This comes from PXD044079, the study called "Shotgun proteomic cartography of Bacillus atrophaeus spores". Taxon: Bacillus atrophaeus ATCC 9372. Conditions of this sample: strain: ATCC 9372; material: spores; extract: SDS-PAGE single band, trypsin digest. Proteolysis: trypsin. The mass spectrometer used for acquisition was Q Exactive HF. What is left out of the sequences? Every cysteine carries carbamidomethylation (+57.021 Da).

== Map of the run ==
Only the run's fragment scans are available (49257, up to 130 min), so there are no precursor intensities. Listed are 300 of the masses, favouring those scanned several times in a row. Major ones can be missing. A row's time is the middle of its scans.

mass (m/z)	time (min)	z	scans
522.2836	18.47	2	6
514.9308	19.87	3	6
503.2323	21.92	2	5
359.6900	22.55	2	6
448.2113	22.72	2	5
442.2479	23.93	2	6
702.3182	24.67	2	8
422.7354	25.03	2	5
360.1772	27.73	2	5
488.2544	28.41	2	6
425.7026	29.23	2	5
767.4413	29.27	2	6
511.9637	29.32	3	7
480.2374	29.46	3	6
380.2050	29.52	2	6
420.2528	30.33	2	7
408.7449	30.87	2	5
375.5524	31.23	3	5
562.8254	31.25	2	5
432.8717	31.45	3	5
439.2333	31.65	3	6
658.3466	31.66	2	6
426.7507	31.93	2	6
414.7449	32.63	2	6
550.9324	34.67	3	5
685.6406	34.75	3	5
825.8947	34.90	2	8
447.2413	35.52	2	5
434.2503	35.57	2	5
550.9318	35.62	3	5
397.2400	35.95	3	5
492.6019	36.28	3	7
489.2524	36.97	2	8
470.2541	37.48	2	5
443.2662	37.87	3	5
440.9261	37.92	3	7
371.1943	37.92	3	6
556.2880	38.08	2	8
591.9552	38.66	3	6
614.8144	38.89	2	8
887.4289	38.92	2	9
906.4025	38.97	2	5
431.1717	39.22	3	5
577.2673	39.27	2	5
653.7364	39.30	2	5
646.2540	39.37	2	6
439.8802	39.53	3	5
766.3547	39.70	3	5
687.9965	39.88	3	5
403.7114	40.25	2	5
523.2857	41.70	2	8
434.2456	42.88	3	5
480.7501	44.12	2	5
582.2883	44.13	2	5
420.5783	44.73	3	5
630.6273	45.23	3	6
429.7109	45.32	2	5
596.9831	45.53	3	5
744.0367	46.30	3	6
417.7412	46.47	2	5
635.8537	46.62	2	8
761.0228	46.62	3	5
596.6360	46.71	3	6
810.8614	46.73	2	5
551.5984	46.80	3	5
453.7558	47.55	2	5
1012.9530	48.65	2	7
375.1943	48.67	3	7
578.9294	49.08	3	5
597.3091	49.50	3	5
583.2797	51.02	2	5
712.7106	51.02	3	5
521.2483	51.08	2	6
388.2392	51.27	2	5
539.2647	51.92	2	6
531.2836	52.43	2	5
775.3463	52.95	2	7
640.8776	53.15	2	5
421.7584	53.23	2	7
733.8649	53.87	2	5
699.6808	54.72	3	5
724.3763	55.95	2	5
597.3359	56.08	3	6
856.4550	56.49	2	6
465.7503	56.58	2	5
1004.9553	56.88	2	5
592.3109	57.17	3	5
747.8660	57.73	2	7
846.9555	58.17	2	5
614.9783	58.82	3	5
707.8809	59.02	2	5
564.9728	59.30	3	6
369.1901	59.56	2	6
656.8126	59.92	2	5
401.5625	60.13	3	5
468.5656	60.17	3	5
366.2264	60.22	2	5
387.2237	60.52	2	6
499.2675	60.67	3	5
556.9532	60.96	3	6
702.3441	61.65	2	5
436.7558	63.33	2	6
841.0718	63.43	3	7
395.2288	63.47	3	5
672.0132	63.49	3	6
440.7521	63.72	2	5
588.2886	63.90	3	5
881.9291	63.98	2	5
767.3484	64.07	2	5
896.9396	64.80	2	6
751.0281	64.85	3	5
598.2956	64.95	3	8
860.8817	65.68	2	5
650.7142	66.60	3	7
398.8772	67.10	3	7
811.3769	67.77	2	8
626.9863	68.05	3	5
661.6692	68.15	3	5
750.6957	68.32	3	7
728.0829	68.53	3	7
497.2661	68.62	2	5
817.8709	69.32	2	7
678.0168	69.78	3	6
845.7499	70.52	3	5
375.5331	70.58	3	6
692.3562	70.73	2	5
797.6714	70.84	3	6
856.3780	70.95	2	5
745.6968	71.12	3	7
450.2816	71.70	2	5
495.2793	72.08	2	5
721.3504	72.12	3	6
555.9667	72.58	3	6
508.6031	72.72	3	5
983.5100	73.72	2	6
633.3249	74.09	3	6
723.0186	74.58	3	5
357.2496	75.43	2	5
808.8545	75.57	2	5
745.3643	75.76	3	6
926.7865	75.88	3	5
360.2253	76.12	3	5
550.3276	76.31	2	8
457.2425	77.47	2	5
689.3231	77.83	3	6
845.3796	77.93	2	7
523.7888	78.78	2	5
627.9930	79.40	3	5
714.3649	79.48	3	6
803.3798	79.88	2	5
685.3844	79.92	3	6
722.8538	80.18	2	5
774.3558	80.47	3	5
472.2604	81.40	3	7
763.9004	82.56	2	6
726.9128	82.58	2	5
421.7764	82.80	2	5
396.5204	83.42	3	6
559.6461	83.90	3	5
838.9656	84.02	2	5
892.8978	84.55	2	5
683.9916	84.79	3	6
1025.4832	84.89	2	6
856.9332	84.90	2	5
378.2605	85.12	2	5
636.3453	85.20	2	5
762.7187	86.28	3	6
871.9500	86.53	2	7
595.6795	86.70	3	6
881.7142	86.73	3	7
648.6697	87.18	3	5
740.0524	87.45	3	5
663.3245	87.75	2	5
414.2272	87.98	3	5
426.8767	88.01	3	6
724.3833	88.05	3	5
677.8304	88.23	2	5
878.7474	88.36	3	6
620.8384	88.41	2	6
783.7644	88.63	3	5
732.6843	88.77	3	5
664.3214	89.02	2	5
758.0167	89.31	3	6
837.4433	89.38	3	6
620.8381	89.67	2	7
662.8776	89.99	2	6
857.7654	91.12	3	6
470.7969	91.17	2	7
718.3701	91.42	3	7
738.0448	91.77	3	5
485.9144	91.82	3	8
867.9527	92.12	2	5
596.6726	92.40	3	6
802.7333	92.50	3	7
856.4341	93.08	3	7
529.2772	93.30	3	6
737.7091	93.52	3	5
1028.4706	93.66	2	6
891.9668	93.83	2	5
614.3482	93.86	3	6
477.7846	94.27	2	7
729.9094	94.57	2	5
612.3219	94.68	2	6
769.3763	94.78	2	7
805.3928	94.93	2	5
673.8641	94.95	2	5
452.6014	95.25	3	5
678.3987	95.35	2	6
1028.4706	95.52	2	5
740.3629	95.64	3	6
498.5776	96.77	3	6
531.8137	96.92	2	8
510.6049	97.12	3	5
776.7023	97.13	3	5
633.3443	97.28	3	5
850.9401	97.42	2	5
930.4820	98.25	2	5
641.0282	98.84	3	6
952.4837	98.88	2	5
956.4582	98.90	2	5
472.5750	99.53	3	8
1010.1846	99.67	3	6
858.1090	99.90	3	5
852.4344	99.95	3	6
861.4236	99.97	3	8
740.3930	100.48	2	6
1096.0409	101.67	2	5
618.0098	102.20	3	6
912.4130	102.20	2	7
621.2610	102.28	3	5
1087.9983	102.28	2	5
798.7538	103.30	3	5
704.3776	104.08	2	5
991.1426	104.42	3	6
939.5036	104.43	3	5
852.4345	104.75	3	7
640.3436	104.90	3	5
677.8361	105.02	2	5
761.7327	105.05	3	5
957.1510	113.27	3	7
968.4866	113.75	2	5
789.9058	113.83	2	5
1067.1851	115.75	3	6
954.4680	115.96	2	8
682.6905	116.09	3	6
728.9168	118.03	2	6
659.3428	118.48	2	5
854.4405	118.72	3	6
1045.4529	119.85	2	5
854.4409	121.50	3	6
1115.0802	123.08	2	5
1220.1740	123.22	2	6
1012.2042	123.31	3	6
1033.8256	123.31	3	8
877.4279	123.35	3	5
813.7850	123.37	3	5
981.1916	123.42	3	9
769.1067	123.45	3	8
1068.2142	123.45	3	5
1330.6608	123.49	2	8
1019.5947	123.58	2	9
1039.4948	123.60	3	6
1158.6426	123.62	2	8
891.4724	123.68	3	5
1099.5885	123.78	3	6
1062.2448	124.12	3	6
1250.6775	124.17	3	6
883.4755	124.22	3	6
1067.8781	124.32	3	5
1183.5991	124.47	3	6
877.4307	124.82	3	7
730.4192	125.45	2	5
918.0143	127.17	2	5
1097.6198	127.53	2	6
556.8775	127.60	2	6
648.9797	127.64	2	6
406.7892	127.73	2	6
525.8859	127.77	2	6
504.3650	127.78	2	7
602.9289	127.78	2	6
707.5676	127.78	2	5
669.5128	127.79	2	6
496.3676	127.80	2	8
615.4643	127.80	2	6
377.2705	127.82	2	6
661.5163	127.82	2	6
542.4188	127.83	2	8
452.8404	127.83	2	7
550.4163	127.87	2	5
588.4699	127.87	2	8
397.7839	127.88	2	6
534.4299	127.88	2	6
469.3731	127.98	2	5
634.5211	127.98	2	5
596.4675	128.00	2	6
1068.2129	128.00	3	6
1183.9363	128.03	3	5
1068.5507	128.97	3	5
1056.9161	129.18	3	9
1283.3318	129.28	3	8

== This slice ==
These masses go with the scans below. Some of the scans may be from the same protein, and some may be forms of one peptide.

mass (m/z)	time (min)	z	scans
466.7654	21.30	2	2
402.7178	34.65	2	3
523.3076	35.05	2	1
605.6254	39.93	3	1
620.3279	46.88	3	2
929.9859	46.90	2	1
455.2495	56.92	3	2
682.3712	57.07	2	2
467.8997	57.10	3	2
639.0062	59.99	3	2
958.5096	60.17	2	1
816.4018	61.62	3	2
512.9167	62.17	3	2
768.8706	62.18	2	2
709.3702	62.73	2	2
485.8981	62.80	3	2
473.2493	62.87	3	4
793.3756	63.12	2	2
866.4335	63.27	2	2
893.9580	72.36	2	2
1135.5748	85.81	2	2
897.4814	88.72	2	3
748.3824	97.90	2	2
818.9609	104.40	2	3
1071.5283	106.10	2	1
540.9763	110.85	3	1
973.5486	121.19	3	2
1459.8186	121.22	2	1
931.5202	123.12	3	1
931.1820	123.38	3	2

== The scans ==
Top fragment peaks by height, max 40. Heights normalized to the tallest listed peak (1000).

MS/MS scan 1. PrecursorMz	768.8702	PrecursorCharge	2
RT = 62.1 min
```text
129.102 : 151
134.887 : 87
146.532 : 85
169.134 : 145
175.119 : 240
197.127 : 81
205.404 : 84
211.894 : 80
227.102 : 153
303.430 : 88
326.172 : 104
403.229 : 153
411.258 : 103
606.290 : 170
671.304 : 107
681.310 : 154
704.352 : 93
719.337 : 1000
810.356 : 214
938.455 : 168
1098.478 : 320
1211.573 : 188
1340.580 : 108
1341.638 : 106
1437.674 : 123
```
Suggested sequence: VPELCKEYDIDR (confidence 99%)
Peak identities:
* 169.134 = a2+
* 175.119 = y1+
* 197.127 = b2+
* 227.102 = PE internal
* 326.172 = b3+
* 403.229 = y3+
* 606.290 = y9++
* 681.310 = y5+
* 719.337 = y11++
* 810.356 = y6+
* 938.455 = y7+
* 1098.478 = y8+
* 1211.573 = y9+
* 1437.674 = y11+

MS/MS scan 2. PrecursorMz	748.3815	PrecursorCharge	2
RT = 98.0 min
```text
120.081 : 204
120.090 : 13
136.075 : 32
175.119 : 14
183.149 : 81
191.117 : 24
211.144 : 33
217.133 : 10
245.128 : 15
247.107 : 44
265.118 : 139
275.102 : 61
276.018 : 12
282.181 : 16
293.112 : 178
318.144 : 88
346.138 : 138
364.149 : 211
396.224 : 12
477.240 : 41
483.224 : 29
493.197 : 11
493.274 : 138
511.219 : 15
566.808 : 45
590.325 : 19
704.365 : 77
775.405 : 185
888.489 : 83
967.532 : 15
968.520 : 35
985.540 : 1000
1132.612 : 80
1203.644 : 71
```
Suggested sequence: EYAFPIANINTSR (confidence 99%)
Peak identities:
* 120.081 = Imm-F
* 136.075 = Imm-Y
* 175.119 = y1+
* 183.149 = PI-CO internal
* 211.144 = PI internal
* 217.133 = FP-CO internal
* 245.128 = FP internal
* 265.118 = a2+
* 275.102 = b2-H2O+
* 282.181 = PIA internal
* 293.112 = b2+
* 346.138 = b3-H2O+
* 364.149 = b3+
* 396.224 = PIAN internal
* 477.240 = y4+
* 483.224 = a4+
* 493.274 = y9++
* 511.219 = b4+
* 566.808 = y10++
* 590.325 = y5+
* 704.365 = y6+
* 775.405 = y7+
* 888.489 = y8+
* 967.532 = y9-H2O+
* 968.520 = y9-NH3+
* 985.540 = y9+
* 1132.612 = y10+
* 1203.644 = y11+

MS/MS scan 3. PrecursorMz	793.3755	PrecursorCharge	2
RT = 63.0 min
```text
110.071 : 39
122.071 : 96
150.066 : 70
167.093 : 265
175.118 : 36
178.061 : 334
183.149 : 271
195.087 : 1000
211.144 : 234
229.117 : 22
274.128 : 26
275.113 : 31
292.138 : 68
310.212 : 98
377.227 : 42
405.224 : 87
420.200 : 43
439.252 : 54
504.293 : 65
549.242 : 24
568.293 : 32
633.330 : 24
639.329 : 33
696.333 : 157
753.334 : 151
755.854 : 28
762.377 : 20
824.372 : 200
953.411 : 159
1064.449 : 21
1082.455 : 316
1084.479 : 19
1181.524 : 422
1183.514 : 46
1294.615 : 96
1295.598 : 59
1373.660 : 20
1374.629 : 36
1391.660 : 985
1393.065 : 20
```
Suggested sequence: GHPIVEEAGFENMR (confidence 99%)
Peak identities:
* 110.071 = Imm-H
* 167.093 = a2+
* 175.118 = y1+
* 183.149 = PI-CO internal
* 195.087 = b2+
* 211.144 = PI internal
* 229.117 = VE internal
* 274.128 = b3-H2O+
* 292.138 = b3+
* 310.212 = PIV internal
* 377.227 = a4+
* 405.224 = b4+
* 420.200 = y3+
* 439.252 = PIVE internal
* 504.293 = b5+
* 549.242 = y4+
* 568.293 = PIVEE internal
* 633.330 = b6+
* 639.329 = PIVEEA internal
* 696.333 = y12++
* 753.334 = y6+
* 755.854 = y13-H2O++
* 762.377 = b7+
* 824.372 = y7+
* 953.411 = y8+
* 1064.449 = y9-H2O+
* 1082.455 = y9+
* 1181.524 = y10+
* 1294.615 = y11+
* 1373.660 = y12-H2O+
* 1374.629 = y12-NH3+
* 1391.660 = y12+

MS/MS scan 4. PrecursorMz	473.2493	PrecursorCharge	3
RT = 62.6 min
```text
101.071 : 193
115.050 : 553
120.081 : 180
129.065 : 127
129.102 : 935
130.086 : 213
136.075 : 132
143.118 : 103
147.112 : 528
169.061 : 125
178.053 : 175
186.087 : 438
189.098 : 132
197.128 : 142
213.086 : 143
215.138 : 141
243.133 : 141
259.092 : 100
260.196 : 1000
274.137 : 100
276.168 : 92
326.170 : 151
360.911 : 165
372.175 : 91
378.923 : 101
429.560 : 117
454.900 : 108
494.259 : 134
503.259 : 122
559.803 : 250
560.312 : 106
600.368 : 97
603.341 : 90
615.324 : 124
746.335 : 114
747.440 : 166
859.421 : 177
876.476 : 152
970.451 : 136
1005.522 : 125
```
Suggested sequence: GGGQLEEFKPDIK (confidence 99%)
Peak identities:
* 101.071 = Imm-Q
* 115.050 = b2+
* 120.081 = Imm-F
* 129.102 = y1-H2O+
* 130.086 = y1-NH3+
* 147.112 = y1+
* 186.087 = GQ internal
* 213.086 = PD internal
* 215.138 = LE-CO internal
* 243.133 = LE internal
* 259.092 = EE internal
* 260.196 = y2+
* 276.168 = FK internal
* 326.170 = PDI internal
* 372.175 = LEE internal
* 494.259 = y8-H2O++
* 503.259 = y8++
* 559.803 = y9++
* 600.368 = y5+
* 615.324 = y10-NH3++
* 747.440 = y6+
* 876.476 = y7+
* 1005.522 = y8+

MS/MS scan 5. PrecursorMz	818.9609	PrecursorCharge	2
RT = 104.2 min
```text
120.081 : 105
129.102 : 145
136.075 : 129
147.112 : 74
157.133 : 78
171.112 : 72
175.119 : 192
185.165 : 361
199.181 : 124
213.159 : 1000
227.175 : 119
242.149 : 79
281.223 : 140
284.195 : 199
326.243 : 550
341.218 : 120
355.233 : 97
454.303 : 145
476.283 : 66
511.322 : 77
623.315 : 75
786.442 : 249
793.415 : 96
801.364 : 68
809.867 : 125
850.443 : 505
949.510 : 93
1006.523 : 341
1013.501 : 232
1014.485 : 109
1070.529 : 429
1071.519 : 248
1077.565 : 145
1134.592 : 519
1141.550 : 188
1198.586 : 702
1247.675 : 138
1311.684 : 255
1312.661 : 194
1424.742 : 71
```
Suggested sequence: IVILGAGYGGLM[+15.9949]TVTR (confidence 99%)
Peak identities:
* 136.075 = Imm-Y
* 171.112 = LG internal
* 175.119 = y1+
* 185.165 = a2+
* 199.181 = IL-CO internal
* 213.159 = b2+
* 227.175 = IL internal
* 242.149 = LGA internal
* 284.195 = ILG internal
* 326.243 = b3+
* 355.233 = ILGA internal
* 476.283 = y4+
* 623.315 = y5+
* 786.442 = y8-CH4SO+
* 793.415 = y7+
* 850.443 = y8+
* 949.510 = y9-CH4SO+
* 1006.523 = y10-CH4SO+
* 1013.501 = y9+
* 1070.529 = y10+
* 1077.565 = y11-CH4SO+
* 1134.592 = y12-CH4SO+
* 1141.550 = y11+
* 1198.586 = y12+
* 1247.675 = y13-CH4SO+
* 1311.684 = y13+
* 1424.742 = y14+

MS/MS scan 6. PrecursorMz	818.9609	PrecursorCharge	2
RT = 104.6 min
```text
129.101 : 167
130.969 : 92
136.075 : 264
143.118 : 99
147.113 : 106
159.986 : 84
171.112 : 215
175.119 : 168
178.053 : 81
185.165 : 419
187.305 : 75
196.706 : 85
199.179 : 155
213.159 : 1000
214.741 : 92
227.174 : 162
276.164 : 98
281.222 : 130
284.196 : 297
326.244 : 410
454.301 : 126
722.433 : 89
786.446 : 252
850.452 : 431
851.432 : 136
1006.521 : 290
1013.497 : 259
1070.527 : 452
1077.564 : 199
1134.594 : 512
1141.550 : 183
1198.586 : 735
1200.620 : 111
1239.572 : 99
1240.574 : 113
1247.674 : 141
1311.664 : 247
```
The same precursor as scan 5 and at about the same time. Shared peaks include scan 5's b3+, y1+, y8+, y9+, y10+, y11+, y12+ and y13+.
Suggested sequence: IVILGAGYGGLM[+15.9949]TVTR (confidence 99%)
Peak identities:
* 136.075 = Imm-Y
* 143.118 = LG-CO internal
* 171.112 = LG internal
* 175.119 = y1+
* 185.165 = a2+
* 199.179 = IL-CO internal
* 213.159 = b2+
* 227.174 = IL internal
* 276.164 = y2+
* 284.196 = ILG internal
* 326.244 = b3+
* 786.446 = y8-CH4SO+
* 850.452 = y8+
* 1013.497 = y9+
* 1070.527 = y10+
* 1077.564 = y11-CH4SO+
* 1134.594 = y12-CH4SO+
* 1141.550 = y11+
* 1198.586 = y12+
* 1247.674 = y13-CH4SO+
* 1311.664 = y13+

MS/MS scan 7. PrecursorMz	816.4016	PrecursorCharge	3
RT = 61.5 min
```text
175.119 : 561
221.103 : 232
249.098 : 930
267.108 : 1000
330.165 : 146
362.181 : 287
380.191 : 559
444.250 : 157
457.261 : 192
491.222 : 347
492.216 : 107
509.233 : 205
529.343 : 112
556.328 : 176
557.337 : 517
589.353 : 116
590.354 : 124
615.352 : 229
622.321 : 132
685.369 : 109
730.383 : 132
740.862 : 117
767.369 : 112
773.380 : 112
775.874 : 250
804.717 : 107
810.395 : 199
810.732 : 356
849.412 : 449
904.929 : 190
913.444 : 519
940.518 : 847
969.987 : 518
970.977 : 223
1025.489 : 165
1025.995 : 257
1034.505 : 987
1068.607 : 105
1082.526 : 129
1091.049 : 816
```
Suggested sequence: EHIELQFATYNTEAEKRPDR (confidence 90%)
Peak identities:
* 175.119 = y1+
* 249.098 = b2-H2O+
* 267.108 = b2+
* 362.181 = b3-H2O+
* 380.191 = b3+
* 491.222 = b4-H2O+
* 509.233 = b4+
* 622.321 = b5+
* 767.369 = y13-NH3++
* 775.874 = y13++
* 810.395 = precursor-H2O+++
* 810.732 = precursor-NH3+++
* 849.412 = y14++
* 904.929 = y15-NH3++
* 913.444 = y15++
* 969.987 = y16++
* 1025.995 = y17-NH3++
* 1034.505 = y17++
* 1082.526 = y18-NH3++
* 1091.049 = y18++

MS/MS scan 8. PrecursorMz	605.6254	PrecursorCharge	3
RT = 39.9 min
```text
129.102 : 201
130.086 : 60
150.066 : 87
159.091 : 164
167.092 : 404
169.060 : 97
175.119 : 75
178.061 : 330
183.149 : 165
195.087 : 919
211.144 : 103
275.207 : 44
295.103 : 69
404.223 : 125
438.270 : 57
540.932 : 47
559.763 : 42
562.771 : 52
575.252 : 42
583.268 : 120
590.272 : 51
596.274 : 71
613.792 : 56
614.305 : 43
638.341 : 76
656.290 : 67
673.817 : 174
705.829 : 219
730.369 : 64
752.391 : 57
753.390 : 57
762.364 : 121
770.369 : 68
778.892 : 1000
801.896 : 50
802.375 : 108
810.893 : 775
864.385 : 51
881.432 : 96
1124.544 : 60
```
Compared with scan 3, the neutral mass is about 229.12 Da heavier. The peaks in common include that scan's b2+ and y1+. Shifted by that mass, divided by the ion's charge: scan 3's y12++ to 810.893 (y14++ here).
Suggested sequence: GHPIVEEAGFENM[+15.9949]RGR (confidence 90%)
Peak identities:
* 167.092 = a2+
* 175.119 = y1+
* 183.149 = PI-CO internal
* 195.087 = b2+
* 211.144 = PI internal
* 540.932 = y14+++
* 656.290 = y11++
* 705.829 = y12++
* 778.892 = y14-CH4SO++
* 801.896 = y14-H2O++
* 802.375 = y14-NH3++
* 810.893 = y14++
Apparently also in the isolation window: EGGNNDTGWENAEYKK, 3+, precursor 604.60. Ions: y2+ 275.207, y3+ 438.270, y6+ 752.391, y7+ 881.432, y9+ 1124.544

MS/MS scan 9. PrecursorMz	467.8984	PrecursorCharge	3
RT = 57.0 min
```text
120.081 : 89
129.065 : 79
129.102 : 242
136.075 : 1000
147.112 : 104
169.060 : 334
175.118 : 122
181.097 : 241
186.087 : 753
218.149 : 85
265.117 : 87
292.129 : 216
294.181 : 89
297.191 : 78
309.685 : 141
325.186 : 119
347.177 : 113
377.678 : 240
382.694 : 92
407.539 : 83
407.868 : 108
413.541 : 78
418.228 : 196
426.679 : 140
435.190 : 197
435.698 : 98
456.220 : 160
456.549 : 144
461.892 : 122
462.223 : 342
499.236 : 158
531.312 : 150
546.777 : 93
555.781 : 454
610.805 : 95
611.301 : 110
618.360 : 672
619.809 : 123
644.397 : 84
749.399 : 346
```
Suggested sequence: YQIKDVINQSR and a calcium ion in place of two protons (+37.947 Da), position not fixed by the fragments (confidence 90%)
Peak identities:
* 136.075 = Imm-Y
* 175.118 = y1+
* 292.129 = b2+
* 413.541 = y10+++
* 426.679 = y7-NH3++
* 435.190 = y7++
* 461.892 = precursor-H2O+++
* 462.223 = precursor-NH3+++
* 499.236 = y8++
* 546.777 = y9-H2O++
* 555.781 = y9++
* 610.805 = y10-H2O++
* 611.301 = y10-NH3++
* 619.809 = y10++

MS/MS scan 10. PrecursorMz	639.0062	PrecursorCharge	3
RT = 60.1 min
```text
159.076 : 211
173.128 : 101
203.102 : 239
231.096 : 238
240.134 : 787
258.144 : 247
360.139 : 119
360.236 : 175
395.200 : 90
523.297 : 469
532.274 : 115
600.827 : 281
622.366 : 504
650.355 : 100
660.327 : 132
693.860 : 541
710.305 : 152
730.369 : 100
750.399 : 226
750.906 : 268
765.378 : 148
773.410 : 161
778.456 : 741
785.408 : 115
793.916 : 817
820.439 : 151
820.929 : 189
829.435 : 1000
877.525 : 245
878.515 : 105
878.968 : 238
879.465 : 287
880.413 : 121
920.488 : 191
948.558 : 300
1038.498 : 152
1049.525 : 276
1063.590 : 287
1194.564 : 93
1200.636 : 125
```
Suggested sequence: GTVASLGEHDAVGVVYGRK (confidence 99%)
Peak identities:
* 159.076 = b2+
* 240.134 = b3-H2O+
* 258.144 = b3+
* 360.236 = y3+
* 523.297 = y4+
* 600.827 = y11++
* 622.366 = y5+
* 693.860 = y13++
* 750.399 = y14++
* 750.906 = y14++ iso1
* 778.456 = y7+
* 785.408 = y15-NH3++
* 793.916 = y15++
* 820.929 = y16-NH3++
* 829.435 = y16++
* 877.525 = y8+
* 878.968 = y17++
* 879.465 = y17++ iso1
* 920.488 = y18-H2O++
* 948.558 = y9+
* 1063.590 = y10+
* 1194.564 = b13+
* 1200.636 = y11+

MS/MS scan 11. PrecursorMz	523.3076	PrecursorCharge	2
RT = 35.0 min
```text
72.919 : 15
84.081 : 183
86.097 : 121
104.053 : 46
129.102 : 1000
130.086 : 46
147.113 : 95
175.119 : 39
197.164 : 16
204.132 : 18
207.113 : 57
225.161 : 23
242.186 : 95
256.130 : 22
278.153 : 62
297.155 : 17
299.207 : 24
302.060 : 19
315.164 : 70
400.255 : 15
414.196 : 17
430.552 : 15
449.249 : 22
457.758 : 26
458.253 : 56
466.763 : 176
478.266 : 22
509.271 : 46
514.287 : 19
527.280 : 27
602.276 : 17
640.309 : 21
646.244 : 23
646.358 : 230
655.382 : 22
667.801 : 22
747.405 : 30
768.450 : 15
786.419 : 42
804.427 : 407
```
Suggested sequence: LKGTPASIMK (confidence 99%)
Peak identities:
* 84.081 = Imm-K-NH3
* 86.097 = Imm-L/I
* 104.053 = Imm-M
* 129.102 = y1-H2O+
* 130.086 = y1-NH3+
* 147.113 = y1+
* 225.161 = b2-NH3+
* 242.186 = b2+
* 256.130 = GTP internal
* 278.153 = y2+
* 299.207 = b3+
* 400.255 = b4+
* 457.758 = y9-H2O++
* 458.253 = y9-NH3++
* 466.763 = y9++
* 478.266 = y4+
* 646.358 = y6+
* 655.382 = b7+
* 747.405 = y7+
* 786.419 = y8-H2O+
* 804.427 = y8+

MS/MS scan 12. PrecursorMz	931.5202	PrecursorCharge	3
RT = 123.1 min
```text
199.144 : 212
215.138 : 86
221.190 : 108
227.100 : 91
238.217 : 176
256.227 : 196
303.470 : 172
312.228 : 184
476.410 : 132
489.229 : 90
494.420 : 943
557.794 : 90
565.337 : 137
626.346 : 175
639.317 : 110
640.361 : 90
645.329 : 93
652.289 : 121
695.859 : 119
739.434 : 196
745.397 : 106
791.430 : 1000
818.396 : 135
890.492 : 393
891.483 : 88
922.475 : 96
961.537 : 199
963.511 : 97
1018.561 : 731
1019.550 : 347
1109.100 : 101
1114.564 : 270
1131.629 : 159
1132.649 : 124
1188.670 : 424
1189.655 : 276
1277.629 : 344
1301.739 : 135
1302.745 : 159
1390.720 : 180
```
Suggested sequence: VVLAGGELPYDYLVIGLGAVPETFGIK picked at isotope +2 (confidence 99%)
Peak identities:
* 199.144 = b2+
* 312.228 = b3+
* 565.337 = y5+
* 626.346 = b7+
* 739.434 = b8+
* 791.430 = y7+
* 890.492 = y8+
* 961.537 = y9+
* 1018.561 = y10+
* 1114.564 = b11+
* 1131.629 = y11+
* 1188.670 = y12+
* 1277.629 = b12+
* 1301.739 = y13+
* 1302.745 = y13+ iso1
* 1390.720 = b13+

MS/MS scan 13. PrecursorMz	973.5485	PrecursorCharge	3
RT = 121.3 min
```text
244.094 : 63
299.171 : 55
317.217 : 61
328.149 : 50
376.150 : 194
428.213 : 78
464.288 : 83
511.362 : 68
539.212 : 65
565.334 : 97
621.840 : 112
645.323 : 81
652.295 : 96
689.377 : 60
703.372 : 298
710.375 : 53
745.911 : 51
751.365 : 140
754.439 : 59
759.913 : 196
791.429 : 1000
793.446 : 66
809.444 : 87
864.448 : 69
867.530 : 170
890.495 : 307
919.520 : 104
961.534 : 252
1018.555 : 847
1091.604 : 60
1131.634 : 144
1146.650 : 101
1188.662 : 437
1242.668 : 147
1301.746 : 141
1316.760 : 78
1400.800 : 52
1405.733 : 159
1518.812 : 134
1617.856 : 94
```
Suggested sequence: KVVLAGGELPYDYLVIGLGAVPETFGIK (confidence 99%)
Peak identities:
* 244.094 = GGE internal
* 299.171 = LAGG internal
* 317.217 = y3+
* 328.149 = PET internal
* 376.150 = PYD internal
* 464.288 = y4+
* 511.362 = b5+
* 539.212 = PYDY internal
* 565.334 = y5+
* 621.840 = b12++
* 645.323 = PETFGI internal
* 652.295 = PYDYL internal
* 703.372 = b13++
* 751.365 = PYDYLV internal
* 754.439 = b8+
* 759.913 = b14++
* 791.429 = y7+
* 809.444 = b15++
* 867.530 = b9+
* 890.495 = y8+
* 961.534 = y9+
* 1018.555 = y10+
* 1131.634 = y11+
* 1188.662 = y12+
* 1242.668 = b12+
* 1301.746 = y13+
* 1400.800 = y14+
* 1405.733 = b13+
* 1518.812 = b14+

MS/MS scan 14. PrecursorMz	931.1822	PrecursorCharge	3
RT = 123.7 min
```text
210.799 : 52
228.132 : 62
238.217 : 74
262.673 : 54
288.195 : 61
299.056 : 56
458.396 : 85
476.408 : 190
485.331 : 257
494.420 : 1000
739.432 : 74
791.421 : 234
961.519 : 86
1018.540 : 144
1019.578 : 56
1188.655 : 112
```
Suggested sequence: VVLAGGELPYDYLVIGLGAVPETFGIK picked at isotope +1 (confidence 60%)
Peak identities:
* 228.132 = GLG internal
* 739.432 = b8+
* 791.421 = y7+
* 961.519 = y9+
* 1018.540 = y10+
* 1188.655 = y12+

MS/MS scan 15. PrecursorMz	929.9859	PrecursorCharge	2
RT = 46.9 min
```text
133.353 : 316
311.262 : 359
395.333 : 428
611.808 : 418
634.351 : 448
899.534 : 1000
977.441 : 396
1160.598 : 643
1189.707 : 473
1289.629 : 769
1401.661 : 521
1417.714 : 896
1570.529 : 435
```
Suggested sequence: IGTAVQECTPNGVTVGKK (confidence 60%)
Peak identities:
* 899.534 = y9+
* 1160.598 = y11+
* 1289.629 = y12+
* 1417.714 = y13+

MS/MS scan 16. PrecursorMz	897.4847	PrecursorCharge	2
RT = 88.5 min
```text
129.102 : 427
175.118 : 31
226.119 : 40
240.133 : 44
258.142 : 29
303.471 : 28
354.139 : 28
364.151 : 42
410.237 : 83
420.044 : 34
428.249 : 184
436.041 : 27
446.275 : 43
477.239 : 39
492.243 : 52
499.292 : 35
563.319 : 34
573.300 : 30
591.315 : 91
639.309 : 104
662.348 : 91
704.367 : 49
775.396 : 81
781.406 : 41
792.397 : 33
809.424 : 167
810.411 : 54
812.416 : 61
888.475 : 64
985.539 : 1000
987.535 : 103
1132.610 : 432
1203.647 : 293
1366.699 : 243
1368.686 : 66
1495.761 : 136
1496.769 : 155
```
Against scan 2, the neutral mass is about 298.21 Da heavier. The peaks in common include scan 2's y1+, y4+, y6+, y7+, y8+, y9+, y10+ and y11+. Shifted by that mass: scan 2's b2+ to 591.315 (b5+ here), b3+ to 662.348 (b6+ here), b4+ to 809.424 (b7+ here).
Suggested sequence: GLKEYAFPIANINTSR (confidence 99%)
Peak identities:
* 175.118 = y1+
* 240.133 = KE-H2O internal
* 258.142 = KE internal
* 364.151 = EYA internal
* 410.237 = b4-H2O+
* 428.249 = b4+
* 477.239 = y4+
* 492.243 = KEYA internal
* 563.319 = a5+
* 573.300 = b5-H2O+
* 591.315 = b5+
* 662.348 = b6+
* 704.367 = y6+
* 775.396 = y7+
* 792.397 = b7-NH3+
* 809.424 = b7+
* 810.411 = b15++
* 812.416 = y14++
* 888.475 = y8+
* 985.539 = y9+
* 1132.610 = y10+
* 1203.647 = y11+
* 1366.699 = y12+
* 1495.761 = y13+
* 1496.769 = y13+ iso1

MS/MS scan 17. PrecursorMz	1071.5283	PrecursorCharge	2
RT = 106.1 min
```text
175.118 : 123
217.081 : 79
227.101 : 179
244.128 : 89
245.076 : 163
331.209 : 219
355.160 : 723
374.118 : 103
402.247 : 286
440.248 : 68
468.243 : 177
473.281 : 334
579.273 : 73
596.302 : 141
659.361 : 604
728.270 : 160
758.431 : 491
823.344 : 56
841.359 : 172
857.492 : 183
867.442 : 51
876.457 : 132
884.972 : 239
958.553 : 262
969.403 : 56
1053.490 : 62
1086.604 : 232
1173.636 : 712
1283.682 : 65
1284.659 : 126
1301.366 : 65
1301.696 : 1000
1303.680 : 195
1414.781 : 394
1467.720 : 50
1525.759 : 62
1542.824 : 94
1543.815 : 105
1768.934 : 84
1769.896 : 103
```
Suggested sequence: DEEPEQIQSQTVVWAAGVR (confidence 99%)
Peak identities:
* 175.118 = y1+
* 217.081 = a2+
* 227.101 = EP internal
* 245.076 = b2+
* 331.209 = y3+
* 355.160 = PEQ internal
* 374.118 = b3+
* 402.247 = y4+
* 468.243 = PEQI internal
* 473.281 = y5+
* 596.302 = PEQIQ internal
* 659.361 = y6+
* 728.270 = b6+
* 758.431 = y7+
* 823.344 = b7-H2O+
* 841.359 = b7+
* 857.492 = y8+
* 876.457 = y16-NH3++
* 884.972 = y16++
* 958.553 = y9+
* 969.403 = b8+
* 1086.604 = y10+
* 1173.636 = y11+
* 1283.682 = y12-H2O+
* 1284.659 = y12-NH3+
* 1301.696 = y12+
* 1414.781 = y13+
* 1542.824 = y14+
* 1543.815 = y14+ iso1
* 1768.934 = y16+

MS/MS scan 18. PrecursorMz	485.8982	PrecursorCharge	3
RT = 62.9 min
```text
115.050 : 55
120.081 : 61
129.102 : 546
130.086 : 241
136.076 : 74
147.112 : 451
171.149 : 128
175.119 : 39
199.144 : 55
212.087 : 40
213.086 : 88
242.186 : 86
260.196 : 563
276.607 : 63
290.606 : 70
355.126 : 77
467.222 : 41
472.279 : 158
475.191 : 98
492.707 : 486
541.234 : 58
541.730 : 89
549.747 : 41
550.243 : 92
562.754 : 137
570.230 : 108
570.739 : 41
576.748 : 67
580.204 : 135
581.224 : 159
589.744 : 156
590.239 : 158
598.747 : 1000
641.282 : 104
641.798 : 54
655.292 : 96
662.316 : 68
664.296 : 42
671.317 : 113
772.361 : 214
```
Compared with scan 4, the neutral mass is about 37.95 Da heavier. The peaks in common include scan 4's b2+, y1+ and y2+.
Suggested sequence: GGGQLEEFKPDIK with a calcium ion in place of two protons (+37.947 Da) (unlocalised) (confidence 90%)
Peak identities:
* 115.050 = b2+
* 120.081 = Imm-F
* 129.102 = y1-H2O+
* 130.086 = y1-NH3+
* 147.112 = y1+
* 213.086 = PD internal
* 242.186 = y2-H2O+
* 260.196 = y2+
* 472.279 = y4+
* 492.707 = b9++
* 541.234 = b10++
* 580.204 = b6+
* 589.744 = b11-H2O++
* 590.239 = b11-NH3++
* 598.747 = b11++
* 655.292 = b12++
* 662.316 = y11-H2O++
* 671.317 = y11++

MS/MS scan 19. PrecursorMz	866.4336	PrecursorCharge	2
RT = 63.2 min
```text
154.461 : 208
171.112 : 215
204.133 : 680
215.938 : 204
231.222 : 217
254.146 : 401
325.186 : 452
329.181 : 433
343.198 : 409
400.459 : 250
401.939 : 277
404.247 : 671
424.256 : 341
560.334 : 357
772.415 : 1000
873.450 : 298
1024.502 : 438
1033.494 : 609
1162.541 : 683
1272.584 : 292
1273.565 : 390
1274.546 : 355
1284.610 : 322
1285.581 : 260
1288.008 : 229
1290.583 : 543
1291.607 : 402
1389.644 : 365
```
Suggested sequence: IGTAVQECTPN[+0.9840]GVTVGK (confidence 98%)
Peak identities:
* 171.112 = b2+
* 204.133 = y2+
* 254.146 = b3-H2O+
* 325.186 = b4-H2O+
* 329.181 = GTAV internal
* 343.198 = b4+
* 404.247 = y4+
* 424.256 = b5-H2O+
* 560.334 = y6+
* 772.415 = y8+
* 873.450 = y9+
* 1033.494 = y10+
* 1162.541 = y11+
* 1272.584 = y12-H2O+
* 1273.565 = y12-NH3+
* 1290.583 = y12+
* 1389.644 = y13+

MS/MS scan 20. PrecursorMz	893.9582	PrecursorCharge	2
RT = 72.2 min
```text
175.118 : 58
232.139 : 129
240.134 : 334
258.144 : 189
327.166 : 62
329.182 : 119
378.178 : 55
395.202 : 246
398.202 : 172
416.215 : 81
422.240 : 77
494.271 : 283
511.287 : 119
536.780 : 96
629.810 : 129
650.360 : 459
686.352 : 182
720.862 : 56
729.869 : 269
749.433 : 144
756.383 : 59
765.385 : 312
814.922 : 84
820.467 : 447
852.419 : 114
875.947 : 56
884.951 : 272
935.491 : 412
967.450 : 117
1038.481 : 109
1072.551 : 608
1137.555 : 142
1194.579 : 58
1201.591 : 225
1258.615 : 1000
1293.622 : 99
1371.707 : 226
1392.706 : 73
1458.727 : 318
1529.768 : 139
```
Against scan 10, the neutral mass is about 128.09 Da lighter. Recurring here: scan 10's b3+ and b13+. Moved by the same mass: that scan's y3+ to 232.139 (y2+ here), y4+ to 395.202 (y3+ here), y5+ to 494.271 (y4+ here), y7+ to 650.360 (y6+ here), y8+ to 749.433 (y7+ here).
Suggested sequence: GTVASLGEHDAVGVVYGR (confidence 99%)
Peak identities:
* 175.118 = y1+
* 232.139 = y2+
* 240.134 = b3-H2O+
* 258.144 = b3+
* 329.182 = b4+
* 378.178 = y3-NH3+
* 395.202 = y3+
* 398.202 = b5-H2O+
* 416.215 = b5+
* 494.271 = y4+
* 511.287 = b6-H2O+
* 536.780 = y10++
* 629.810 = y12++
* 650.360 = y6+
* 686.352 = y13++
* 720.862 = y14-H2O++
* 729.869 = y14++
* 749.433 = y7+
* 756.383 = y15-H2O++
* 765.385 = y15++
* 814.922 = y16++
* 820.467 = y8+
* 852.419 = b9+
* 884.951 = precursor-H2O++
* 935.491 = y9+
* 967.450 = b10+
* 1038.481 = b11+
* 1072.551 = y10+
* 1137.555 = b12+
* 1194.579 = b13+
* 1201.591 = y11+
* 1258.615 = y12+
* 1371.707 = y13+
* 1392.706 = b15+
* 1458.727 = y14+
* 1529.768 = y15+

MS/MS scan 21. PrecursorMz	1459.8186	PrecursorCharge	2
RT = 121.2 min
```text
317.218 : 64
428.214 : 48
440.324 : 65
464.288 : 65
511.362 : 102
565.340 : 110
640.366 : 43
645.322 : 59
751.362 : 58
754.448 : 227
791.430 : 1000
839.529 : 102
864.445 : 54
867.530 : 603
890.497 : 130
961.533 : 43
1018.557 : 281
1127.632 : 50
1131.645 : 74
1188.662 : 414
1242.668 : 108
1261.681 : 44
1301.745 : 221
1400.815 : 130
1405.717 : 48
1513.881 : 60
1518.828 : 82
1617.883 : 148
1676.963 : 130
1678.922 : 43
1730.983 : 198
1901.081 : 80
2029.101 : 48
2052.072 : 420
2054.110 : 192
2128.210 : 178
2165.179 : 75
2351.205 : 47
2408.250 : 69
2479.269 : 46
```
The same neutral mass as scan 13, at another charge and at about the same time. Recurring here: scan 13's y7+, y8+, y9+, y10+, y11+, y12+, y13+ and y14+.
Suggested sequence: KVVLAGGELPYDYLVIGLGAVPETFGIK (confidence 99%)
Peak identities:
* 317.218 = y3+
* 440.324 = b4+
* 464.288 = y4+
* 511.362 = b5+
* 565.340 = y5+
* 645.322 = PETFGI internal
* 751.362 = PYDYLV internal
* 754.448 = b8+
* 791.430 = y7+
* 839.529 = a9+
* 867.530 = b9+
* 890.497 = y8+
* 961.533 = y9+
* 1018.557 = y10+
* 1127.632 = b11+
* 1131.645 = y11+
* 1188.662 = y12+
* 1242.668 = b12+
* 1301.745 = y13+
* 1400.815 = y14+
* 1405.717 = b13+
* 1513.881 = y15+
* 1518.828 = b14+
* 1617.883 = b15+
* 1676.963 = y16+
* 1730.983 = b16+
* 1901.081 = b18+
* 2029.101 = b20+
* 2052.072 = y19+
* 2128.210 = b21+
* 2165.179 = y20+
* 2408.250 = y23+
* 2479.269 = y24+

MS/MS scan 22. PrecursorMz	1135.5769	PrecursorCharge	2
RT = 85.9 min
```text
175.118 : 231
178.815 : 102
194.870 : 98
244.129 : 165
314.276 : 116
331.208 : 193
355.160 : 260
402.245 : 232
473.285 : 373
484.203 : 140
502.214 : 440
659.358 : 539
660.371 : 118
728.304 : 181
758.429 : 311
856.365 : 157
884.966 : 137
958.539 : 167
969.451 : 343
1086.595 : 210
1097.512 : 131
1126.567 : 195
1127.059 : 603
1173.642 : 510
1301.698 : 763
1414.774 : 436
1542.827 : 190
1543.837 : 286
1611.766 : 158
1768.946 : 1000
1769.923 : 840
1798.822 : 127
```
Against scan 17, the neutral mass is about 128.10 Da heavier. Shared peaks include that scan's y9+, y10+, y11+, y12+, y13+, y14+, y16+ and y16++. Shifted by that mass: scan 17's b3+ to 502.214 (b4+ here), b6+ to 856.365 (b7+ here), b7+ to 969.451 (b8+ here), b8+ to 1097.512 (b9+ here).
Suggested sequence: KDEEPEQIQSQTVVWAAGVR (confidence 99%)
Peak identities:
* 175.118 = y1+
* 244.129 = b2+
* 331.208 = y3+
* 355.160 = b3-H2O+
* 402.245 = y4+
* 473.285 = y5+
* 484.203 = b4-H2O+
* 502.214 = b4+
* 659.358 = y6+
* 728.304 = b6+
* 758.429 = y7+
* 856.365 = b7+
* 884.966 = y16++
* 958.539 = y9+
* 969.451 = b8+
* 1086.595 = y10+
* 1097.512 = b9+
* 1126.567 = precursor-H2O++
* 1127.059 = precursor-NH3++
* 1173.642 = y11+
* 1301.698 = y12+
* 1414.774 = y13+
* 1542.827 = y14+
* 1543.837 = y14+ iso1
* 1611.766 = b14+
* 1768.946 = y16+

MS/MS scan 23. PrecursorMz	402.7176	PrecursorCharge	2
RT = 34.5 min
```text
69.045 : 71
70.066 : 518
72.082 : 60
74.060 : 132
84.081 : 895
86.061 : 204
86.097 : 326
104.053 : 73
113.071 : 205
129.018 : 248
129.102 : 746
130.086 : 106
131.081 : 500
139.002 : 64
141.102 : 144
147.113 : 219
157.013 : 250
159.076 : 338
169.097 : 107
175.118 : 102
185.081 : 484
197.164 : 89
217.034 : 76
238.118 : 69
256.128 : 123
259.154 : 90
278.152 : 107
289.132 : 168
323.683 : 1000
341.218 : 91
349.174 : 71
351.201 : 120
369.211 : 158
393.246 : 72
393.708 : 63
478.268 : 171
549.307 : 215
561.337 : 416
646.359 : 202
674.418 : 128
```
Compared with scan 11, the neutral mass is about 241.18 Da lighter. Recurring here: scan 11's y1+, y2+, y4+ and y6+. Shifted by that mass: scan 11's b4+ to 159.076 (b2+ here).
Suggested sequence: GTPASIMK (confidence 99%)
Peak identities:
* 70.066 = Imm-P
* 74.060 = Imm-T
* 84.081 = Imm-K-NH3
* 86.097 = Imm-L/I
* 104.053 = Imm-M
* 129.102 = y1-H2O+
* 130.086 = y1-NH3+
* 131.081 = a2+
* 141.102 = PA-CO internal
* 147.113 = y1+
* 159.076 = b2+
* 169.097 = PA internal
* 238.118 = b3-H2O+
* 256.128 = b3+
* 278.152 = y2+
* 323.683 = y6++
* 369.211 = PASI internal
* 393.708 = precursor-H2O++
* 478.268 = y4+
* 549.307 = y5+
* 646.359 = y6+

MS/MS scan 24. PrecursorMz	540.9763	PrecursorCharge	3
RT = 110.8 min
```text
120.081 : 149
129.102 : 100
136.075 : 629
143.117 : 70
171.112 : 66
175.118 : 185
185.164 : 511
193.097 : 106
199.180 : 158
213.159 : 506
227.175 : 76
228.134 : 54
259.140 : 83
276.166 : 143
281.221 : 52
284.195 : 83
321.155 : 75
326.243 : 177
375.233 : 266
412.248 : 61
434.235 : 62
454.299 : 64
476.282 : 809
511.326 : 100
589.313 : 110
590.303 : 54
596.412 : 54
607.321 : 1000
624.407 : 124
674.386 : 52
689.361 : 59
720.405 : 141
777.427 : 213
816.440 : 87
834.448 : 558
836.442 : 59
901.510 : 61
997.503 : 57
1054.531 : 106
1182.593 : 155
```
Compared with scan 5, the neutral mass is about 16.00 Da lighter. Shared peaks include scan 5's b2+, b3+, y1+ and y4+. Moved by the same mass: scan 5's y5+ to 607.321, y7+ to 777.427, y8+ to 834.448, y9+ to 997.503, y10+ to 1054.531.
Suggested sequence: IVILGAGYGGLMTVTR (confidence 99%)
Peak identities:
* 136.075 = Imm-Y
* 143.117 = LG-CO internal
* 171.112 = LG internal
* 175.118 = y1+
* 185.164 = a2+
* 199.180 = IL-CO internal
* 213.159 = b2+
* 227.175 = IL internal
* 228.134 = GGL internal
* 259.140 = y2-NH3+
* 276.166 = y2+
* 284.195 = ILG internal
* 326.243 = b3+
* 375.233 = y3+
* 476.282 = y4+
* 589.313 = y5-H2O+
* 596.412 = a7+
* 607.321 = y5+
* 624.407 = b7+
* 720.405 = y6+
* 777.427 = y7+
* 816.440 = y8-H2O+
* 834.448 = y8+
* 901.510 = b10+
* 997.503 = y9+
* 1054.531 = y10+
* 1182.593 = y12+

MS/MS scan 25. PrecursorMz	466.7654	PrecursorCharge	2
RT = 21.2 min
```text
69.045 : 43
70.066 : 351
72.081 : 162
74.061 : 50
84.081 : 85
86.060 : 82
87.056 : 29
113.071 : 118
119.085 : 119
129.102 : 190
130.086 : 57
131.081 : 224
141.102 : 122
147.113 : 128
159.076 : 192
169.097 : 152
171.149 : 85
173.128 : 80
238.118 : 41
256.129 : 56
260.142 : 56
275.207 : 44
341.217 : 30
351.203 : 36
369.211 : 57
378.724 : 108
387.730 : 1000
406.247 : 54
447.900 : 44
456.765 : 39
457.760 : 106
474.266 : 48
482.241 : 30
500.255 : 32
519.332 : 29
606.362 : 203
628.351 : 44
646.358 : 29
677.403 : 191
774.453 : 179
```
Against scan 23, the neutral mass is about 128.10 Da heavier. Shared peaks include that scan's b2+, b3+ and y1+. Shifted by that mass, divided by the ion's charge: scan 23's y2+ to 406.247 (y3+ here), y4+ to 606.362 (y5+ here), y5+ to 677.403 (y6+ here), y6+ to 774.453 (y7+ here), y6++ to 387.730 (y7++ here).
Suggested sequence: GTPASIMKK (confidence 99%)
Peak identities:
* 70.066 = Imm-P
* 74.061 = Imm-T
* 84.081 = Imm-K-NH3
* 129.102 = y1-H2O+
* 130.086 = y1-NH3+
* 131.081 = a2+
* 141.102 = PA-CO internal
* 147.113 = y1+
* 159.076 = b2+
* 169.097 = PA internal
* 238.118 = b3-H2O+
* 256.129 = b3+
* 260.142 = MK internal
* 275.207 = y2+
* 369.211 = PASI internal
* 378.724 = y7-H2O++
* 387.730 = y7++
* 406.247 = y3+
* 457.760 = precursor-H2O++
* 500.255 = PASIM internal
* 519.332 = y4+
* 606.362 = y5+
* 628.351 = PASIMK internal
* 677.403 = y6+
* 774.453 = y7+

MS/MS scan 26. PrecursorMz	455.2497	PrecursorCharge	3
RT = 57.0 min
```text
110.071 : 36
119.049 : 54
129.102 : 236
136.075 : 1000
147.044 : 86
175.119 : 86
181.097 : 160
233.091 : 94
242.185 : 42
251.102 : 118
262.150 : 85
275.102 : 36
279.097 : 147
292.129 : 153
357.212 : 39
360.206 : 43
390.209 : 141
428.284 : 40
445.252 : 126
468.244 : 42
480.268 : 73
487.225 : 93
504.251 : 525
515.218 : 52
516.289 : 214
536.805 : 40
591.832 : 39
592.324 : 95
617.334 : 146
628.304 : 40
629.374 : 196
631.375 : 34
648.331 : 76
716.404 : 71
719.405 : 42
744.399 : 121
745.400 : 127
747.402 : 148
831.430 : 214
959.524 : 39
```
Relative to scan 9, the neutral mass is about 37.95 Da lighter. The peaks in common include scan 9's b2+ and y1+. Shifted by that mass, divided by the ion's charge: scan 9's y8++ to 480.268, y9++ to 536.805.
Suggested sequence: YQIKDVINQSR (confidence 99%)
Peak identities:
* 136.075 = Imm-Y
* 175.119 = y1+
* 242.185 = IK internal
* 262.150 = y2+
* 275.102 = b2-NH3+
* 292.129 = b2+
* 357.212 = IKD internal
* 390.209 = y3+
* 480.268 = y8++
* 487.225 = y4-NH3+
* 504.251 = y4+
* 536.805 = y9++
* 591.832 = y10-H2O++
* 592.324 = y10-NH3++
* 617.334 = y5+
* 648.331 = b5+
* 716.404 = y6+
* 719.405 = a6+
* 747.402 = b6+
* 831.430 = y7+
* 959.524 = y8+

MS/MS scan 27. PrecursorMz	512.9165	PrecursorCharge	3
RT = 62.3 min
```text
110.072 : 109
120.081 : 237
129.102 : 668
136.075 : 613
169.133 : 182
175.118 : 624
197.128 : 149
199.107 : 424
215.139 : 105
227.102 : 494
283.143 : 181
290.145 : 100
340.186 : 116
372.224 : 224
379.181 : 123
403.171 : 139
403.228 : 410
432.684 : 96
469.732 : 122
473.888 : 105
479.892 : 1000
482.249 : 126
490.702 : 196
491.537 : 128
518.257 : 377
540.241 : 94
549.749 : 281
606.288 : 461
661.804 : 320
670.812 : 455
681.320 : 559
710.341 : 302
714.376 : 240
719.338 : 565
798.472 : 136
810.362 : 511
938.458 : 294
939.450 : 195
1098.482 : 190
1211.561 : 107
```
The same neutral mass as scan 1, in a different charge state and at about the same time. Recurring here: scan 1's y3+, y5+, y6+, y7+, y8+, y9+, y9++ and y11++.
Suggested sequence: VPELCKEYDIDR (confidence 99%)
Peak identities:
* 136.075 = Imm-Y
* 169.133 = a2+
* 175.118 = y1+
* 197.128 = b2+
* 199.107 = PE-CO internal
* 227.102 = PE internal
* 290.145 = y2+
* 340.186 = PEL internal
* 403.228 = y3+
* 469.732 = y7++
* 479.892 = y11+++
* 518.257 = y4+
* 549.749 = y8++
* 606.288 = y9++
* 661.804 = y10-H2O++
* 670.812 = y10++
* 681.320 = y5+
* 719.338 = y11++
* 810.362 = y6+
* 938.458 = y7+
* 1098.482 = y8+
* 1211.561 = y9+

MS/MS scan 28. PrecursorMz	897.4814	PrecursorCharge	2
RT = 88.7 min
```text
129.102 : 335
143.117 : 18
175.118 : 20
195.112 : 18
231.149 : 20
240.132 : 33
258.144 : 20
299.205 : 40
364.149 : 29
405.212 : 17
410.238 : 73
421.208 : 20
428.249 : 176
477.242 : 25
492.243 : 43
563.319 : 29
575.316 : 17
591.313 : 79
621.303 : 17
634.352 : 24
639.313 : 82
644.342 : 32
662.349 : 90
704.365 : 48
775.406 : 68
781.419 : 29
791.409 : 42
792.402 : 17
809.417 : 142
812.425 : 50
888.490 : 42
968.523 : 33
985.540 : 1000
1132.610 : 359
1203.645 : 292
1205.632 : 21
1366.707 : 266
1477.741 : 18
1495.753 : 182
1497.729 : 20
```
Same precursor as scan 16 and at about the same time. The peaks in common include that scan's y7+, y8+, y9+, y10+, y11+, y12+, y13+ and y14++.
Suggested sequence: GLKEYAFPIANINTSR (confidence 99%)
Peak identities:
* 143.117 = a2+
* 175.118 = y1+
* 240.132 = KE-H2O internal
* 258.144 = KE internal
* 299.205 = b3+
* 364.149 = EYA internal
* 410.238 = b4-H2O+
* 421.208 = KEY internal
* 428.249 = b4+
* 477.242 = y4+
* 492.243 = KEYA internal
* 563.319 = a5+
* 591.313 = b5+
* 634.352 = a6+
* 644.342 = b6-H2O+
* 662.349 = b6+
* 704.365 = y6+
* 775.406 = y7+
* 781.419 = a7+
* 791.409 = b7-H2O+
* 809.417 = b7+
* 812.425 = y14++
* 888.490 = y8+
* 968.523 = y9-NH3+
* 985.540 = y9+
* 1132.610 = y10+
* 1203.645 = y11+
* 1366.707 = y12+
* 1477.741 = y13-H2O+
* 1495.753 = y13+

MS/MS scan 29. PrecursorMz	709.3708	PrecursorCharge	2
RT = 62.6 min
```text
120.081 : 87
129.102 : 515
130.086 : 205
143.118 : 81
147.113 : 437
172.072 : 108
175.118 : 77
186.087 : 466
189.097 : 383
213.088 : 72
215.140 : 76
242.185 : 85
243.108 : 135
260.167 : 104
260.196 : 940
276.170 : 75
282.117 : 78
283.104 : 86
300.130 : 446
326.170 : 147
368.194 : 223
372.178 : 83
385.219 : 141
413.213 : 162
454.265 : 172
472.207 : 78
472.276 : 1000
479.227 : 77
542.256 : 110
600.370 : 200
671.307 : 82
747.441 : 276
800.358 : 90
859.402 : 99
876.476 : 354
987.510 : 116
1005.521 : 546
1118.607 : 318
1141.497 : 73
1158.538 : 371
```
Same neutral mass as scan 4, at another charge and at about the same time. The peaks in common include scan 4's y1+, y2+, y5+, y6+, y7+ and y8+.
Suggested sequence: GGGQLEEFKPDIK (confidence 99%)
Peak identities:
* 120.081 = Imm-F
* 129.102 = y1-H2O+
* 130.086 = y1-NH3+
* 147.113 = y1+
* 172.072 = b3+
* 186.087 = GQ internal
* 213.088 = PD internal
* 242.185 = y2-H2O+
* 243.108 = GGQ internal
* 260.196 = y2+
* 276.170 = FK internal
* 282.117 = b4-H2O+
* 283.104 = b4-NH3+
* 300.130 = b4+
* 326.170 = PDI internal
* 372.178 = LEE internal
* 385.219 = a5+
* 413.213 = b5+
* 454.265 = y4-H2O+
* 472.276 = y4+
* 542.256 = b6+
* 600.370 = y5+
* 747.441 = y6+
* 800.358 = b8-H2O+
* 876.476 = y7+
* 987.510 = y8-H2O+
* 1005.521 = y8+
* 1118.607 = y9+
* 1158.538 = b11+

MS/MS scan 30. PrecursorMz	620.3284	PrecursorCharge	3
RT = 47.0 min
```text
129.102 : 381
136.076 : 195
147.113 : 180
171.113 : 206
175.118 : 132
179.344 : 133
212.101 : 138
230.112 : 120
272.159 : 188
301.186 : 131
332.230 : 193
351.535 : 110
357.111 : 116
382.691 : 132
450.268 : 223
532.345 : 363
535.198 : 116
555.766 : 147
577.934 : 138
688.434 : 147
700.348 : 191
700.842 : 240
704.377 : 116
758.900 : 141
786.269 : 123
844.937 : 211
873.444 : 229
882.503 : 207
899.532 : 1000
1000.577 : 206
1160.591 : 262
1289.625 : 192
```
Against scan 19, this peptide measures about 127.11 Da heavier. Shared peaks include scan 19's b2+. Moved by the same mass: scan 19's y8+ to 899.532 (y9+ here), y9+ to 1000.577 (y10+ here), y10+ to 1160.591 (y11+ here).
Suggested sequence: IGTAVQECTPNGVTVGKK (confidence 99%)
Peak identities:
* 129.102 = y1-H2O+
* 147.113 = y1+
* 171.113 = b2+
* 212.101 = PN internal
* 230.112 = GTA internal
* 272.159 = b3+
* 332.230 = y3+
* 450.268 = y9++
* 532.345 = y5+
* 688.434 = y7+
* 700.348 = y13-H2O++
* 700.842 = y13-NH3++
* 758.900 = y14++
* 844.937 = y16++
* 873.444 = y17++
* 882.503 = y9-NH3+
* 899.532 = y9+
* 1000.577 = y10+
* 1160.591 = y11+

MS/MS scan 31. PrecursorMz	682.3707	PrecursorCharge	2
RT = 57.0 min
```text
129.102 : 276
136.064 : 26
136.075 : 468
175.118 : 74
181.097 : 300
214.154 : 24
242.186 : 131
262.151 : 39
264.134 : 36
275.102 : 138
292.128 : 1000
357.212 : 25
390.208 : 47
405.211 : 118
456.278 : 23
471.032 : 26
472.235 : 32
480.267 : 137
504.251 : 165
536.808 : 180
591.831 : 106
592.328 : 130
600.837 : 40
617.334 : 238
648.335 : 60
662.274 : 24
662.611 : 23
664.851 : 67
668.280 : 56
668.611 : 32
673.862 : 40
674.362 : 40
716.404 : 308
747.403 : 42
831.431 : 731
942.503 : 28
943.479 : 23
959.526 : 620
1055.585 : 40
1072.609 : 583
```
Same neutral mass as scan 26, in a different charge state and at about the same time. The peaks in common include that scan's y3+, y4+, y5+, y6+, y7+, y8+, y8++ and y9++.
Suggested sequence: YQIKDVINQSR (confidence 99%)
Peak identities:
* 136.075 = Imm-Y
* 175.118 = y1+
* 242.186 = IK internal
* 262.151 = y2+
* 264.134 = a2+
* 275.102 = b2-NH3+
* 292.128 = b2+
* 357.212 = IKD internal
* 390.208 = y3+
* 405.211 = b3+
* 456.278 = IKDV internal
* 480.267 = y8++
* 504.251 = y4+
* 536.808 = y9++
* 591.831 = y10-H2O++
* 592.328 = y10-NH3++
* 600.837 = y10++
* 617.334 = y5+
* 648.335 = b5+
* 716.404 = y6+
* 747.403 = b6+
* 831.431 = y7+
* 942.503 = y8-NH3+
* 959.526 = y8+
* 1055.585 = y9-NH3+
* 1072.609 = y9+

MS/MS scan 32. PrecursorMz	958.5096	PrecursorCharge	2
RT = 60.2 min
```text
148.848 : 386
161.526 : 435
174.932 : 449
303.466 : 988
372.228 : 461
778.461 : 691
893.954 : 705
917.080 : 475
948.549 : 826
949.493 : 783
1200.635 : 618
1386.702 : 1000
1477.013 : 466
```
Suggested sequence: GTVASLGEHDAVGVVYGRK picked at isotope +1 (confidence 60%)
Peak identities:
* 778.461 = y7+
* 948.549 = y9+
* 949.493 = precursor-NH3++
* 1200.635 = y11+
* 1386.702 = y13+

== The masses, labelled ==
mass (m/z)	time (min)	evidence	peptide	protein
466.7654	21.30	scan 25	GTPASIMKK	NAD-disulfide oxidoreductase (A0ABM5M0M1)
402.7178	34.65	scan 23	GTPASIMK	NAD-disulfide oxidoreductase (A0ABM5M0M1)
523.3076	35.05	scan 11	LKGTPASIMK	NAD-disulfide oxidoreductase (A0ABM5M0M1)
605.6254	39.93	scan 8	GHPIVEEAGFENM[+15.9949]RGR	NAD-disulfide oxidoreductase (A0ABM5M0M1)
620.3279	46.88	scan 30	IGTAVQECTPNGVTVGKK	NAD-disulfide oxidoreductase (A0ABM5M0M1)
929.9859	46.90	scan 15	IGTAVQECTPNGVTVGKK (uncertain)	NAD-disulfide oxidoreductase (A0ABM5M0M1), if the peptide is right
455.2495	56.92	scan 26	YQIKDVINQSR	NAD-disulfide oxidoreductase (A0ABM5M0M1)
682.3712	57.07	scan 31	YQIKDVINQSR	NAD-disulfide oxidoreductase (A0ABM5M0M1)
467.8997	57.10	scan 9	YQIKDVINQSR and a calcium ion in place of two protons (+37.947 Da), position not fixed by the fragments	NAD-disulfide oxidoreductase (A0ABM5M0M1)
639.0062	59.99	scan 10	GTVASLGEHDAVGVVYGRK	NAD-disulfide oxidoreductase (A0ABM5M0M1)
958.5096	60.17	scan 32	GTVASLGEHDAVGVVYGRK picked at isotope +1 (uncertain)	NAD-disulfide oxidoreductase (A0ABM5M0M1), if the peptide is right
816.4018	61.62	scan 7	EHIELQFATYNTEAEKRPDR	NAD-disulfide oxidoreductase (A0ABM5M0M1)
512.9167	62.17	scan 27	VPELCKEYDIDR	NAD-disulfide oxidoreductase (A0ABM5M0M1)
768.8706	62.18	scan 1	VPELCKEYDIDR	NAD-disulfide oxidoreductase (A0ABM5M0M1)
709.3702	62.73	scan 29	GGGQLEEFKPDIK	NAD-disulfide oxidoreductase (A0ABM5M0M1)
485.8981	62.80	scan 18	GGGQLEEFKPDIK and a calcium ion in place of two protons (+37.947 Da), position not fixed by the fragments	NAD-disulfide oxidoreductase (A0ABM5M0M1)
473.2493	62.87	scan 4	GGGQLEEFKPDIK	NAD-disulfide oxidoreductase (A0ABM5M0M1)
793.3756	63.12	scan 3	GHPIVEEAGFENMR	NAD-disulfide oxidoreductase (A0ABM5M0M1)
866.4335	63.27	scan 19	IGTAVQECTPN[+0.9840]GVTVGK	NAD-disulfide oxidoreductase (A0ABM5M0M1)
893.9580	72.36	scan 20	GTVASLGEHDAVGVVYGR	NAD-disulfide oxidoreductase (A0ABM5M0M1)
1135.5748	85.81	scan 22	KDEEPEQIQSQTVVWAAGVR	NAD-disulfide oxidoreductase (A0ABM5M0M1)
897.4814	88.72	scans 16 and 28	GLKEYAFPIANINTSR	NAD-disulfide oxidoreductase (A0ABM5M0M1)
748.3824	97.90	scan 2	EYAFPIANINTSR	NAD-disulfide oxidoreductase (A0ABM5M0M1)
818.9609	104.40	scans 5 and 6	IVILGAGYGGLM[+15.9949]TVTR	NAD-disulfide oxidoreductase (A0ABM5M0M1)
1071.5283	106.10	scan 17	DEEPEQIQSQTVVWAAGVR	NAD-disulfide oxidoreductase (A0ABM5M0M1)
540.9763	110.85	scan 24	IVILGAGYGGLMTVTR	NAD-disulfide oxidoreductase (A0ABM5M0M1)
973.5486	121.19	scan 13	KVVLAGGELPYDYLVIGLGAVPETFGIK	NAD-disulfide oxidoreductase (A0ABM5M0M1)
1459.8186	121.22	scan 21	KVVLAGGELPYDYLVIGLGAVPETFGIK	NAD-disulfide oxidoreductase (A0ABM5M0M1)
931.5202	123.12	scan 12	VVLAGGELPYDYLVIGLGAVPETFGIK picked at isotope +2	NAD-disulfide oxidoreductase (A0ABM5M0M1)
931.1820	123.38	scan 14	VVLAGGELPYDYLVIGLGAVPETFGIK picked at isotope +1 (uncertain)	NAD-disulfide oxidoreductase (A0ABM5M0M1), if the peptide is right

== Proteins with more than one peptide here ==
- Scans 1, 2, 3, 4, 5, 6, 7, 8, 9, 10, 11, 12, 13, 16, 17, 18, 19, 20, 21, 22, 23, 24, 25, 26, 27, 28, 29, 30 and 31: 20 peptides of NAD-disulfide oxidoreductase (BATR1942_13880, A0ABM5M0M1). These scans cover residues 8-23, 65-75, 92-135, 139-158, 181-192, 231-283 and 340-382 of its 407 residues. Scans 14, 15 and 32 may belong here too.